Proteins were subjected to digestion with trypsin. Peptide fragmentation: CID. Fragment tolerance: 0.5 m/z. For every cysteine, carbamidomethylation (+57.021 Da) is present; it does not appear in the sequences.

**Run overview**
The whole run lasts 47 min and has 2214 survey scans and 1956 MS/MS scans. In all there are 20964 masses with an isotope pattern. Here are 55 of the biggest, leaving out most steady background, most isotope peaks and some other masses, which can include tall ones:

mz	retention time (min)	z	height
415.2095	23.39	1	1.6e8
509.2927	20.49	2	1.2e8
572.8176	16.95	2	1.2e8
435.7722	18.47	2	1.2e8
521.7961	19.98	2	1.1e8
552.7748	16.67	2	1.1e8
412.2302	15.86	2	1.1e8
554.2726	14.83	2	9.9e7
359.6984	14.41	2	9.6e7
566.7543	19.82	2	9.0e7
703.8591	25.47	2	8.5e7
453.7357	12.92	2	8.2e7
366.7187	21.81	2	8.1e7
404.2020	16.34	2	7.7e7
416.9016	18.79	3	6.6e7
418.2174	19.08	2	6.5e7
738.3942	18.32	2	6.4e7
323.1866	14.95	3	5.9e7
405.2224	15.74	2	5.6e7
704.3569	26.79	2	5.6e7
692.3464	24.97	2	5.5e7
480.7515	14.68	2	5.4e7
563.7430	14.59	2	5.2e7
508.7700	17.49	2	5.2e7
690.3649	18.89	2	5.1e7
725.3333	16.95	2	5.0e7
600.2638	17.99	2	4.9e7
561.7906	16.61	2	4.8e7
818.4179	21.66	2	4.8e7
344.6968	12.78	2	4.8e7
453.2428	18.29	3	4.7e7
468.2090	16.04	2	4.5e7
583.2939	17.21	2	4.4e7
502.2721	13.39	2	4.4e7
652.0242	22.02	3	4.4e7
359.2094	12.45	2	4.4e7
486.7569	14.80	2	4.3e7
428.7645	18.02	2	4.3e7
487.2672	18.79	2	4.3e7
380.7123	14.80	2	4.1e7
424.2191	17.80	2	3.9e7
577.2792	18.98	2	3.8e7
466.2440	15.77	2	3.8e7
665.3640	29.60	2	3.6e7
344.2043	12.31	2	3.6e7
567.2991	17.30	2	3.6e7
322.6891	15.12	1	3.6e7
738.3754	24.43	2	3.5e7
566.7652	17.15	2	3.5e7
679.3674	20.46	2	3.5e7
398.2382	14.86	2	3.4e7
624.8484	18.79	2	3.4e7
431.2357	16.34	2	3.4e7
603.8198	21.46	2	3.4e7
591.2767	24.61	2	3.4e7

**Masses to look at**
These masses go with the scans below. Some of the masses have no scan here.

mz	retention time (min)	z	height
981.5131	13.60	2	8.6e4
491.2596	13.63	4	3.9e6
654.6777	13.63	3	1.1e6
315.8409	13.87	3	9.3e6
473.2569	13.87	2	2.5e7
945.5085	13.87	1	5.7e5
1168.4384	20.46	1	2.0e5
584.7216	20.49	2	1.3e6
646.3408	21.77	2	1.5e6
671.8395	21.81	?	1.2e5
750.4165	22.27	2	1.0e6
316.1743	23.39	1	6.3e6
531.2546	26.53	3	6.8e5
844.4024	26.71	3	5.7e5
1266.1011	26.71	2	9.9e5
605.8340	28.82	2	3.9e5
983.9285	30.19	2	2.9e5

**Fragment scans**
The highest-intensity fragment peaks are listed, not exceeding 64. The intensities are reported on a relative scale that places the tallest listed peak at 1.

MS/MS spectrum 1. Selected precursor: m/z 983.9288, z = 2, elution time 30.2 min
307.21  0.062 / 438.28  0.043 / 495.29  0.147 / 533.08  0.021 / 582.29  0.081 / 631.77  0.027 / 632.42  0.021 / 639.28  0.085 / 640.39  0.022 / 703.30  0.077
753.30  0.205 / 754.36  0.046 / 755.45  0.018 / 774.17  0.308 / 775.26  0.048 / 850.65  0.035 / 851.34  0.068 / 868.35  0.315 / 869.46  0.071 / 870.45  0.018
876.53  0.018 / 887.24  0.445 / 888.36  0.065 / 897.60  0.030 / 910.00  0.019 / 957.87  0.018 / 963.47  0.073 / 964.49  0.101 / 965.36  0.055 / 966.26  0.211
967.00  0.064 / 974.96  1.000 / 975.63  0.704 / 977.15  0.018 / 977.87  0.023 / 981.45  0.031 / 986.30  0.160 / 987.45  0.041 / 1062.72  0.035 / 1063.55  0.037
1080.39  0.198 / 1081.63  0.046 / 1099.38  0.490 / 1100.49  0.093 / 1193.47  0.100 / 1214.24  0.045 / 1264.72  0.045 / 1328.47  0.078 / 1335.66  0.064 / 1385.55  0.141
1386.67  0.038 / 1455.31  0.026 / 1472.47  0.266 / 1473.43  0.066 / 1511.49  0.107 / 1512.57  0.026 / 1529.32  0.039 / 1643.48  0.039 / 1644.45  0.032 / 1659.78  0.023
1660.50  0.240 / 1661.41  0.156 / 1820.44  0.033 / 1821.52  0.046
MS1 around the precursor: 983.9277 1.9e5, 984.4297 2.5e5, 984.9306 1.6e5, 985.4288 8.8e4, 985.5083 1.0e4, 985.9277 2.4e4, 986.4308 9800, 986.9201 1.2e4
First choice: [+42.0106]-MDDEVAALVIDNGSGMCK, probability 0.99
Interpreted peaks:
m/z 307.21: y2
m/z 438.28: y3
m/z 495.29: y4
m/z 582.29: y5
m/z 639.28: y6
m/z 753.30: y7
m/z 868.35: y8
m/z 981.45: y9
m/z 1080.39: y10
m/z 1193.47: y11
m/z 1335.66: y13
m/z 897.60: y17(2+)
m/z 533.08: b4
m/z 703.30: b6
m/z 774.17: b7
m/z 887.24: b8
m/z 986.30: b9
m/z 1099.38: b10
m/z 1328.47: b12
m/z 1385.55: b13
m/z 1472.47: b14
m/z 1660.50: b16
m/z 851.34: y8-NH3
m/z 963.47: y9-H2O
m/z 964.49: y9-NH3
m/z 1511.49: b15-H2O
m/z 1643.48: b16-NH3
m/z 974.96: precursor-H2O(2+)
m/z 640.39: y6 iso1
m/z 754.36: y7 iso1
m/z 775.26: b7 iso1
m/z 888.36: b8 iso1
m/z 965.36: y9-NH3 iso1
m/z 987.45: b9 iso1
m/z 1100.49: b10 iso1
m/z 1386.67: b13 iso1
m/z 1473.43: b14 iso1
m/z 1644.45: b16-NH3 iso1
m/z 1661.41: b16 iso1

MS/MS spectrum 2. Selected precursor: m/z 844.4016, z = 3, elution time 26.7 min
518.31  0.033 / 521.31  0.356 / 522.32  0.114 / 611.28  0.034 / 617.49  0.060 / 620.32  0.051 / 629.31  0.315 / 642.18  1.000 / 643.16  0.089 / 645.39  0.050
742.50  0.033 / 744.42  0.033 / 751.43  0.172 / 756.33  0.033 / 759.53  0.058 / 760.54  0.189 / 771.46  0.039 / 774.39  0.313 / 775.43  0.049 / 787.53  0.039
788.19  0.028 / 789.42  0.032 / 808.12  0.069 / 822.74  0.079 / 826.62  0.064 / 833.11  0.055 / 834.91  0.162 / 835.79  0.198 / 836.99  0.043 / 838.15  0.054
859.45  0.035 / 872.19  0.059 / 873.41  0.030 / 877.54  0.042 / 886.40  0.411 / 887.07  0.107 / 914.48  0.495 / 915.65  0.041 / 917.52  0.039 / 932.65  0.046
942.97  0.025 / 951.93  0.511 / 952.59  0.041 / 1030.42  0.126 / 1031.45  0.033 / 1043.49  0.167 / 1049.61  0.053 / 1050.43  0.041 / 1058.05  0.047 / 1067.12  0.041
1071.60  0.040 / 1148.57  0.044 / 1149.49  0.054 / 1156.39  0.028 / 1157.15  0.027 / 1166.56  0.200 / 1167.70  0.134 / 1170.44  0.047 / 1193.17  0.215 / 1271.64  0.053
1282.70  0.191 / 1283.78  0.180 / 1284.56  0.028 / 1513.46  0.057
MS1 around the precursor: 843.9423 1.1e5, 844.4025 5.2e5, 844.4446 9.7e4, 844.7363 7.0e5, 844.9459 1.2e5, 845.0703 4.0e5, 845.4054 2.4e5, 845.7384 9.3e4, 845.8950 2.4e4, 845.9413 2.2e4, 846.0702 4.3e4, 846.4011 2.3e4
First choice: TTDVTGDVQLPEGVEMVMPGDNVK, probability 0.90
Interpreted peaks:
m/z 629.31: y6
m/z 760.54: y7
m/z 859.45: y8
m/z 751.43: y14(2+)
m/z 808.12: y15(2+)
m/z 872.19: y16(2+)
m/z 1058.05: y20(2+)
m/z 518.31: b5
m/z 789.42: b8
m/z 917.52: b9
m/z 1030.42: b10
m/z 886.40: b17(2+)
m/z 951.93: b18(2+)
m/z 1193.17: b23(2+)
m/z 611.28: y6-H2O
m/z 1031.45: b10 iso1

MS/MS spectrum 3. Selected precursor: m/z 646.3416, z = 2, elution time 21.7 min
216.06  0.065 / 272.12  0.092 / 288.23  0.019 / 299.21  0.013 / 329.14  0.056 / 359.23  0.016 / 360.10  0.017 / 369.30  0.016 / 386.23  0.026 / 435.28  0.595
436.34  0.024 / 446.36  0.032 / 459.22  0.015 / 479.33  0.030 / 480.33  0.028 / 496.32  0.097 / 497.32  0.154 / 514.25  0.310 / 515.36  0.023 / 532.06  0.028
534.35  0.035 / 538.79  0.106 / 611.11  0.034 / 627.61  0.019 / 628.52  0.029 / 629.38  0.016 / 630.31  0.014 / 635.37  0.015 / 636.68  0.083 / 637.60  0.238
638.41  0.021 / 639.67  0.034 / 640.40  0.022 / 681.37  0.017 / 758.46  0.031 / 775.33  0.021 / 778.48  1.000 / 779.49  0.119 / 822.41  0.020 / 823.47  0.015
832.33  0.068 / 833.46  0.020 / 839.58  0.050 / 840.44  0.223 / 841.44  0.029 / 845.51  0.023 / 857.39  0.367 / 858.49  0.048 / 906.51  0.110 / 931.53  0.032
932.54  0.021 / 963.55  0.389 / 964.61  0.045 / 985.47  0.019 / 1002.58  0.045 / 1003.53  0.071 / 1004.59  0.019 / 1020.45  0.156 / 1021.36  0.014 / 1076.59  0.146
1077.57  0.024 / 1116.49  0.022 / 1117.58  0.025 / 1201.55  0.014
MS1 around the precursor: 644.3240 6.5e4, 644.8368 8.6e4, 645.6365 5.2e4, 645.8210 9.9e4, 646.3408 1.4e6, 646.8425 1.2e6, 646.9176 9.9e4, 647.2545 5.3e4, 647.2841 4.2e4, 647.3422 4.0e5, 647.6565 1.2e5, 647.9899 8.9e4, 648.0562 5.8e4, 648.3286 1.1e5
First choice: TNIGQPFVYPR, probability 0.99
Interpreted peaks:
m/z 272.12: y2
m/z 435.28: y3
m/z 534.35: y4
m/z 778.48: y6
m/z 906.51: y7
m/z 963.55: y8
m/z 1076.59: y9
m/z 538.79: y9(2+)
m/z 216.06: b2
m/z 329.14: b3
m/z 386.23: b4
m/z 514.25: b5
m/z 758.46: b7
m/z 857.39: b8
m/z 1020.45: b9
m/z 1117.58: b10
m/z 496.32: b5-H2O
m/z 497.32: b5-NH3
m/z 839.58: b8-H2O
m/z 840.44: b8-NH3
m/z 1002.58: b9-H2O
m/z 1003.53: b9-NH3
m/z 637.60: precursor-H2O(2+)
m/z 436.34: y3 iso1
m/z 515.36: b5 iso1
m/z 779.49: y6 iso1
m/z 841.44: b8-NH3 iso1
m/z 858.49: b8 iso1
m/z 964.61: y8 iso1
m/z 1004.59: b9-NH3 iso1
m/z 1021.36: b9 iso1
m/z 1077.57: y9 iso1

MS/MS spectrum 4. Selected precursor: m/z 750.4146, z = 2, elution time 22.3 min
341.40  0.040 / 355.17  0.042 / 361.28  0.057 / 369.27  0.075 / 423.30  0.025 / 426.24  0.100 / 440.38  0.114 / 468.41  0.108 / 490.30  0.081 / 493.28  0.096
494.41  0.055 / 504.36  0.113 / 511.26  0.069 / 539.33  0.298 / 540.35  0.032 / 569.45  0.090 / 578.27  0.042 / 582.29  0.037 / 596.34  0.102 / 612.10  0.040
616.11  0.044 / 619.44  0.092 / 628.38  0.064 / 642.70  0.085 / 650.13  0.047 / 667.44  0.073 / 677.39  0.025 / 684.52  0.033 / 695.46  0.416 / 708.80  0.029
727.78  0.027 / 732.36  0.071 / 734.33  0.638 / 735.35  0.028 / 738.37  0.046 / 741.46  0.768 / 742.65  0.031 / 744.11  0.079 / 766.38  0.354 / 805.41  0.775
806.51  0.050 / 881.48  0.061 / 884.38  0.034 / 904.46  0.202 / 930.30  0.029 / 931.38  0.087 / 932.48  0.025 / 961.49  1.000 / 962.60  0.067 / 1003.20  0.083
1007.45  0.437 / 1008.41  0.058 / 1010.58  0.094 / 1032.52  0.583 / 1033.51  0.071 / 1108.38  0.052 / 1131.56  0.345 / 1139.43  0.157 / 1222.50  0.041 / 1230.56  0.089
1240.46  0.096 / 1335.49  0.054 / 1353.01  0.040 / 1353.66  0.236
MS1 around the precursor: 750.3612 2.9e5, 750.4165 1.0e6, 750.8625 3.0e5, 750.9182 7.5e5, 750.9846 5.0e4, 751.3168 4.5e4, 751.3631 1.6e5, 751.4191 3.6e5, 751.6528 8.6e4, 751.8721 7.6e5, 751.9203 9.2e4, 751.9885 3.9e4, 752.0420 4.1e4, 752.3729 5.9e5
First choice: IGVVVAGVADEETLK, probability 0.99
Interpreted peaks:
m/z 361.28: y3
m/z 490.30: y4
m/z 619.44: y5
m/z 734.33: y6
m/z 805.41: y7
m/z 904.46: y8
m/z 961.49: y9
m/z 1032.52: y10
m/z 1131.56: y11
m/z 1230.56: y12
m/z 369.27: b4
m/z 468.41: b5
m/z 539.33: b6
m/z 596.34: b7
m/z 695.46: b8
m/z 766.38: b9
m/z 881.48: b10
m/z 1010.58: b11
m/z 1139.43: b12
m/z 1353.66: b14
m/z 578.27: b7-H2O
m/z 677.39: b8-H2O
m/z 440.38: a5
m/z 511.26: a6
m/z 667.44: a8
m/z 741.46: precursor-H2O(2+)
m/z 540.35: b6 iso1
m/z 735.35: y6 iso1
m/z 806.51: y7 iso1
m/z 962.60: y9 iso1
m/z 1033.51: y10 iso1

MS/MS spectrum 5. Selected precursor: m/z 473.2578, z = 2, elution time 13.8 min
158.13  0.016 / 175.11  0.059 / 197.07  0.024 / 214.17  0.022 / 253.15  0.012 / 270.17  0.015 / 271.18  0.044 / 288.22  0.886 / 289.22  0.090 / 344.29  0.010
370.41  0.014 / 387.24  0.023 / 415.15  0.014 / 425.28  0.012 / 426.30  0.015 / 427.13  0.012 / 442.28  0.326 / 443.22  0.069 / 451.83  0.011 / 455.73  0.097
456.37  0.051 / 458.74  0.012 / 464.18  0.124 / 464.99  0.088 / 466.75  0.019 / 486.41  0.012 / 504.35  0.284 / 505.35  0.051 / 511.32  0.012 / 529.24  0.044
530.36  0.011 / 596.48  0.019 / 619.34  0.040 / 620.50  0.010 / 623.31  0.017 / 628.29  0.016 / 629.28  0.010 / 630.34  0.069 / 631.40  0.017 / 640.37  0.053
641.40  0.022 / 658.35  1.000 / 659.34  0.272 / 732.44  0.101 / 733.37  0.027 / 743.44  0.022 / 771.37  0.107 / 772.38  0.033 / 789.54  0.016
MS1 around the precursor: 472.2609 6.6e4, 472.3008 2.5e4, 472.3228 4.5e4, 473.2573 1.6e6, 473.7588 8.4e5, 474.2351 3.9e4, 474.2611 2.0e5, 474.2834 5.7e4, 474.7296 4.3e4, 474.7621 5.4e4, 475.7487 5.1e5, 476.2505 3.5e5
First choice: GRLDSELR, probability 0.90
Interpreted peaks:
m/z 175.11: y1
m/z 288.22: y2
m/z 504.35: y4
m/z 619.34: y5
m/z 732.44: y6
m/z 214.17: b2
m/z 442.28: b4
m/z 529.24: b5
m/z 658.35: b6
m/z 771.37: b7
m/z 271.18: y2-NH3
m/z 197.07: b2-NH3
m/z 640.37: b6-H2O
m/z 630.34: a6
m/z 743.44: a7
m/z 464.18: precursor-H2O(2+)
m/z 443.22: b4 iso1
m/z 505.35: y4 iso1
m/z 530.36: b5 iso1
m/z 620.50: y5 iso1
m/z 659.34: b6 iso1
m/z 733.37: y6 iso1
m/z 772.38: b7 iso1

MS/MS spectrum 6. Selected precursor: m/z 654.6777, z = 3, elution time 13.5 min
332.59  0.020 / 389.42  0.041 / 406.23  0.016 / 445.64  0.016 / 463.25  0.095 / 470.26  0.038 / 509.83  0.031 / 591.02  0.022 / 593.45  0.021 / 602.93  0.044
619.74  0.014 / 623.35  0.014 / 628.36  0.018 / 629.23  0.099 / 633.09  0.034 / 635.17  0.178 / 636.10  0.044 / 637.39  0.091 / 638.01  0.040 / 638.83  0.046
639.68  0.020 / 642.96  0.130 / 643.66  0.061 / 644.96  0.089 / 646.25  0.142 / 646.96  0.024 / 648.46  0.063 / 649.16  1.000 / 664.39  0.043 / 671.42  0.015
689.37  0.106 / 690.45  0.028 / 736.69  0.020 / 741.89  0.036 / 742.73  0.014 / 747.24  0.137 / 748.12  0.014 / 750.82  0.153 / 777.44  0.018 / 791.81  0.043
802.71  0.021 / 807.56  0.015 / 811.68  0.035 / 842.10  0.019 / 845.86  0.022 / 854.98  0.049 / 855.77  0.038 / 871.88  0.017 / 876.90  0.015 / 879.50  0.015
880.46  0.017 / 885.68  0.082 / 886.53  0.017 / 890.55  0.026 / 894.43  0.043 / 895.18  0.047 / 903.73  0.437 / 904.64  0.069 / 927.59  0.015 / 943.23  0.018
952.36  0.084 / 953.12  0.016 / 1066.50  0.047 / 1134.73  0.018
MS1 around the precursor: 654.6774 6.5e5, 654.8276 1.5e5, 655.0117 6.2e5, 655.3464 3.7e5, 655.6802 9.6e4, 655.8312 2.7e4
First choice: RPSEGHIIQVRPEGGSSR, probability 0.99
Interpreted peaks:
m/z 463.25: y5
m/z 689.37: y7
m/z 593.45: y11(2+)
m/z 747.24: y14(2+)
m/z 811.68: y15(2+)
m/z 854.98: y16(2+)
m/z 903.73: y17(2+)
m/z 470.26: b4
m/z 664.39: b6
m/z 890.55: b8
m/z 509.83: b9(2+)
m/z 637.39: b11(2+)
m/z 750.82: b13(2+)
m/z 646.25: b6-H2O
m/z 885.68: b17-H2O(2+)
m/z 690.45: y7 iso1

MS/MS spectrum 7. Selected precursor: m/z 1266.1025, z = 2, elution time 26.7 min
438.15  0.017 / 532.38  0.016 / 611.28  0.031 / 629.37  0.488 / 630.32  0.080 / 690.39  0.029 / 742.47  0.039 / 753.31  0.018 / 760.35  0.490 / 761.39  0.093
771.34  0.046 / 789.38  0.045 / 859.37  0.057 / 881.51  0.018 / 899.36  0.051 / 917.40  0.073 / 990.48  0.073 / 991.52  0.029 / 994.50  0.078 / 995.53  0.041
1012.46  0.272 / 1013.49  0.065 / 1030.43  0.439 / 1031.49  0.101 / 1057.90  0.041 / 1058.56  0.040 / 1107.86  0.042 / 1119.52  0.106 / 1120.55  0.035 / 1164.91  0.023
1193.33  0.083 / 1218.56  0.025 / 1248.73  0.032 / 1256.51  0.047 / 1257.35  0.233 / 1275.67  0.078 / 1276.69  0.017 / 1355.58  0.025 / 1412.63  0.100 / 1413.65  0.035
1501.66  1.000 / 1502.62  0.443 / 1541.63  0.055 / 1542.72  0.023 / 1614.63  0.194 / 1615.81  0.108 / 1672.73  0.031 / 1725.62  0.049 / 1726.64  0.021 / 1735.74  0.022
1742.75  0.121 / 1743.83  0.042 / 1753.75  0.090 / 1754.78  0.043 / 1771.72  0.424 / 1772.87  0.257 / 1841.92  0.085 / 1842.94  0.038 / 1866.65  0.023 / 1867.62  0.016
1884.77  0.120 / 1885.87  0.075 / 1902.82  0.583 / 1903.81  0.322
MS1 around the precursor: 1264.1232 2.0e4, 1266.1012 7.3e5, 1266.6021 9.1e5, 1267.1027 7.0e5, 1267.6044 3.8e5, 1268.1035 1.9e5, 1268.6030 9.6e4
Same neutral mass as scan 2, in a different charge state and at about the same time. Shared peaks include scan 2's b8, b9, b10, y6, y7, y8 and y20(2+).
First choice: TTDVTGDVQLPEGVEMVMPGDNVK, probability 0.99
Interpreted peaks:
m/z 629.37: y6
m/z 760.35: y7
m/z 859.37: y8
m/z 990.48: y9
m/z 1119.52: y10
m/z 1218.56: y11
m/z 1275.67: y12
m/z 1501.66: y14
m/z 1614.63: y15
m/z 1742.75: y16
m/z 1841.92: y17
m/z 1057.90: y20(2+)
m/z 1164.91: y22(2+)
m/z 690.39: b7
m/z 789.38: b8
m/z 917.40: b9
m/z 1030.43: b10
m/z 1256.51: b12
m/z 1412.63: b14
m/z 1541.63: b15
m/z 1672.73: b16
m/z 1771.72: b17
m/z 1902.82: b18
m/z 611.28: y6-H2O
m/z 771.34: b8-H2O
m/z 899.36: b9-H2O
m/z 1012.46: b10-H2O
m/z 1753.75: b17-H2O
m/z 1884.77: b18-H2O
m/z 1257.35: precursor-H2O(2+)
m/z 630.32: y6 iso1
m/z 761.39: y7 iso1
m/z 991.52: y9 iso1
m/z 1031.49: b10 iso1
m/z 1120.55: y10 iso1
m/z 1276.69: y12 iso1
m/z 1413.65: b14 iso1
m/z 1502.62: y14 iso1
m/z 1542.72: b15 iso1
m/z 1615.81: y15 iso1
m/z 1772.87: b17 iso1
m/z 1842.94: y17 iso1
m/z 1903.81: b18 iso1

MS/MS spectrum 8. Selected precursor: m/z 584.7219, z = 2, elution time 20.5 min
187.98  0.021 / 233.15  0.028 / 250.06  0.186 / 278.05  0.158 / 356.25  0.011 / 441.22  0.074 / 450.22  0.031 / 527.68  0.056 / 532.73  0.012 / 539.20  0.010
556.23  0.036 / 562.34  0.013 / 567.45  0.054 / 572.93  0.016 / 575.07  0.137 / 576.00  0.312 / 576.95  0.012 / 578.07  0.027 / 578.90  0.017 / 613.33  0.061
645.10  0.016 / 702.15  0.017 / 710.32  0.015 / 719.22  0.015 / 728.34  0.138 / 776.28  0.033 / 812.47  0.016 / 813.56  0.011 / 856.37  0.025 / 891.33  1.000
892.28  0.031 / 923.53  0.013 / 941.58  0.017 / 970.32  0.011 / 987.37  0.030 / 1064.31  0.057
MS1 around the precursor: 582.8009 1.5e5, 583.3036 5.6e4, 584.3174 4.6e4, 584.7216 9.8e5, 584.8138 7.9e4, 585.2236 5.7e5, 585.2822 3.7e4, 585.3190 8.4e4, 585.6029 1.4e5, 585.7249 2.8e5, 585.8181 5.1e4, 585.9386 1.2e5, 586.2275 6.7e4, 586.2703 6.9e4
First choice: NYYDYHMY, probability 0.99
Interpreted peaks:
m/z 450.22: y3
m/z 613.33: y4
m/z 728.34: y5
m/z 891.33: y6
m/z 527.68: y7(2+)
m/z 278.05: b2
m/z 441.22: b3
m/z 556.23: b4
m/z 856.37: b6
m/z 987.37: b7
m/z 710.32: y5-H2O
m/z 250.06: a2
m/z 576.00: precursor-H2O(2+)
m/z 892.28: y6 iso1

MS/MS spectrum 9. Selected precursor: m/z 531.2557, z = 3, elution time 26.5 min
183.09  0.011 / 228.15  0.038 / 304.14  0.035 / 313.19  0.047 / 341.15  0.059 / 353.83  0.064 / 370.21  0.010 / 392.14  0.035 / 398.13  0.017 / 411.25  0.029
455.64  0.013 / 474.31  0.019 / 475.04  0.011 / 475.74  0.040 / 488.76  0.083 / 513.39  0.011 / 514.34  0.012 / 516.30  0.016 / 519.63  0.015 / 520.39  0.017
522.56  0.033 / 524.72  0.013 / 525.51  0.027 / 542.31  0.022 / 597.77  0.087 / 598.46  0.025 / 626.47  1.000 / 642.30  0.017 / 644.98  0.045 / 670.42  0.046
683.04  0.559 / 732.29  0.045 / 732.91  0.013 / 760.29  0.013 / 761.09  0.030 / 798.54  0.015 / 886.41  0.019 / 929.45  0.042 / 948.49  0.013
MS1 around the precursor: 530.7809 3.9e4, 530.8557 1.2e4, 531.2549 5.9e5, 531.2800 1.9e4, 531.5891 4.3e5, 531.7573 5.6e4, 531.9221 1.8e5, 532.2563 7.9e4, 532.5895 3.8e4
First choice: AGVLGMLEDMRDER, probability 0.99
Interpreted peaks:
m/z 304.14: y2
m/z 353.83: y5(2+)
m/z 411.25: y6(2+)
m/z 475.74: y7(2+)
m/z 597.77: y9(2+)
m/z 626.47: y10(2+)
m/z 683.04: y11(2+)
m/z 732.29: y12(2+)
m/z 488.76: y12(3+)
m/z 761.09: y13(2+)
m/z 228.15: b3
m/z 341.15: b4
m/z 642.30: b7
m/z 886.41: b9
m/z 644.98: b12(2+)

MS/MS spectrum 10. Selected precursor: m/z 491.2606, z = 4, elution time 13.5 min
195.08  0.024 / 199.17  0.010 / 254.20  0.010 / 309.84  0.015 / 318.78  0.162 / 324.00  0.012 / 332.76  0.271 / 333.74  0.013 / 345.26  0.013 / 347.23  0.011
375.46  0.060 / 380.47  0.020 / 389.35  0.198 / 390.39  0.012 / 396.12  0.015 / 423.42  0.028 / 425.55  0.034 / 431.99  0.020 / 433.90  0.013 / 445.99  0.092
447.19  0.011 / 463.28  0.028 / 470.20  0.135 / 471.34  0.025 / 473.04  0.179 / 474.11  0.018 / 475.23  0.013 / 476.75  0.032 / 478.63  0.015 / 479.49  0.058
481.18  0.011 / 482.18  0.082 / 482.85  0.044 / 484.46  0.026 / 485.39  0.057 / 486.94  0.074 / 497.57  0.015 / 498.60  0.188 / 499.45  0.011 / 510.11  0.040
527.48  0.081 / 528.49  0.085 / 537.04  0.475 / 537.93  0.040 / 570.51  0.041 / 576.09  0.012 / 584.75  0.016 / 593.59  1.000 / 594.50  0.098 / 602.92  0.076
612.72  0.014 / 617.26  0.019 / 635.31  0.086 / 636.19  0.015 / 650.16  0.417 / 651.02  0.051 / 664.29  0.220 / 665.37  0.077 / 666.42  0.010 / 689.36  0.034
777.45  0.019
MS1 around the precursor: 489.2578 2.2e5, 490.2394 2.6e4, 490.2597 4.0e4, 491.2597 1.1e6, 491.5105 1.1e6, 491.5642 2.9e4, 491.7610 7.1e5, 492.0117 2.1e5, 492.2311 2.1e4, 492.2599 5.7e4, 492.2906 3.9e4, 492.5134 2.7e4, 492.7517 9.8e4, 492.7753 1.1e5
The same neutral mass as scan 6, in a different charge state and at about the same time. The peaks in common include that scan's b4, b6, y5, y7 and y11(2+).
First choice: RPSEGHIIQVRPEGGSSR, probability 0.99
Interpreted peaks:
m/z 463.28: y5
m/z 689.36: y7
m/z 423.42: y8(2+)
m/z 473.04: y9(2+)
m/z 537.04: y10(2+)
m/z 593.59: y11(2+)
m/z 650.16: y12(2+)
m/z 498.60: y14(3+)
m/z 470.20: b4
m/z 664.29: b6
m/z 332.76: b6(2+)
m/z 389.35: b7(2+)
m/z 445.99: b8(2+)
m/z 486.94: precursor-H2O(4+)
m/z 471.34: b4 iso1
m/z 665.37: b6 iso1

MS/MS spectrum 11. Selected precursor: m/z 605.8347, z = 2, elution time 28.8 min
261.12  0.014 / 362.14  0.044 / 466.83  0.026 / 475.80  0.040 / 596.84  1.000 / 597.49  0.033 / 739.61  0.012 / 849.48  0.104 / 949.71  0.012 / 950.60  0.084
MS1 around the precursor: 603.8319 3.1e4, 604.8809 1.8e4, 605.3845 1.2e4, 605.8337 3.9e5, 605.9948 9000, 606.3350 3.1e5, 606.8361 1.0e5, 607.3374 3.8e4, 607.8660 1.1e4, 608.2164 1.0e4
First choice: LFTPIFVMSR, probability 0.90
Interpreted peaks:
m/z 849.48: y7
m/z 950.60: y8
m/z 475.80: y8(2+)
m/z 261.12: b2
m/z 362.14: b3
m/z 949.71: b8
m/z 466.83: y8-H2O(2+)
m/z 596.84: precursor-H2O(2+)

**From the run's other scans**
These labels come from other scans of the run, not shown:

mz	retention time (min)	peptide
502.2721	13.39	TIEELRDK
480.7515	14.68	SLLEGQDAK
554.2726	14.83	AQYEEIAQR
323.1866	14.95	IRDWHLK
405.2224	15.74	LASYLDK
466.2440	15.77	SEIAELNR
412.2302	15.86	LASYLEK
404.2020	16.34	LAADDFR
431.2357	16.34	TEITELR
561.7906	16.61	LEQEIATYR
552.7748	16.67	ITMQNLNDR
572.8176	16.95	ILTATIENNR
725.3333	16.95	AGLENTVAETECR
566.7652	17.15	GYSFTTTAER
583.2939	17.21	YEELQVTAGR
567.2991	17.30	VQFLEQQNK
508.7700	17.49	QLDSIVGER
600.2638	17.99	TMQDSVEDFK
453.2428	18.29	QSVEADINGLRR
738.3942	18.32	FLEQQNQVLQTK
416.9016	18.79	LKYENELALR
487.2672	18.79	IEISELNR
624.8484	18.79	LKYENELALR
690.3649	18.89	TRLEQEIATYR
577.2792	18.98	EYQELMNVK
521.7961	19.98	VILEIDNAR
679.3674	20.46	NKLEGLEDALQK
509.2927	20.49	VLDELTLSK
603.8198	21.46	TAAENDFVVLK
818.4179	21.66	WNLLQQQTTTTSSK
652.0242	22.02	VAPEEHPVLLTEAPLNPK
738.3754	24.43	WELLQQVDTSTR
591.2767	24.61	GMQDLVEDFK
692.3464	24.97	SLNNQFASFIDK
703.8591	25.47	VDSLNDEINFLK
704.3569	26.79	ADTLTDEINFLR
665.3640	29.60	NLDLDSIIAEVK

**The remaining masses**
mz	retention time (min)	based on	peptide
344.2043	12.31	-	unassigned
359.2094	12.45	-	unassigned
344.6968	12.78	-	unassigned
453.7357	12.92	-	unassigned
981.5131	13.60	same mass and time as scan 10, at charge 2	RPSEGHIIQVRPEGGSSR
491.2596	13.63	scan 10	RPSEGHIIQVRPEGGSSR
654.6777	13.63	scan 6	RPSEGHIIQVRPEGGSSR
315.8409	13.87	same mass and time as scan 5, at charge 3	GRLDSELR
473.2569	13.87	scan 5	GRLDSELR
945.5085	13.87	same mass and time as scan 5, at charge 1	GRLDSELR
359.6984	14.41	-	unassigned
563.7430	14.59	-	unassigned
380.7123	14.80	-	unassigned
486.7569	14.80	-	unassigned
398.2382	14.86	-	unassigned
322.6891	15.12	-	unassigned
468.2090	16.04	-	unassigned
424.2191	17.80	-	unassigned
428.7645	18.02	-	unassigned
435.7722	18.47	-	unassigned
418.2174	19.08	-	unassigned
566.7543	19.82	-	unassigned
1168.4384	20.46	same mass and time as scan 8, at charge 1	NYYDYHMY
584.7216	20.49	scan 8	NYYDYHMY
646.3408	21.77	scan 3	TNIGQPFVYPR
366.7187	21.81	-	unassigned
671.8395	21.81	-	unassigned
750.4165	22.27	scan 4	IGVVVAGVADEETLK
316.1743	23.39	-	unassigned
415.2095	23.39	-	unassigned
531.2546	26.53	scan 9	AGVLGMLEDMRDER
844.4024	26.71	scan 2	TTDVTGDVQLPEGVEMVMPGDNVK
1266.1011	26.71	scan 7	TTDVTGDVQLPEGVEMVMPGDNVK
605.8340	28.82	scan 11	LFTPIFVMSR
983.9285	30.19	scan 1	[+42.0106]-MDDEVAALVIDNGSGMCK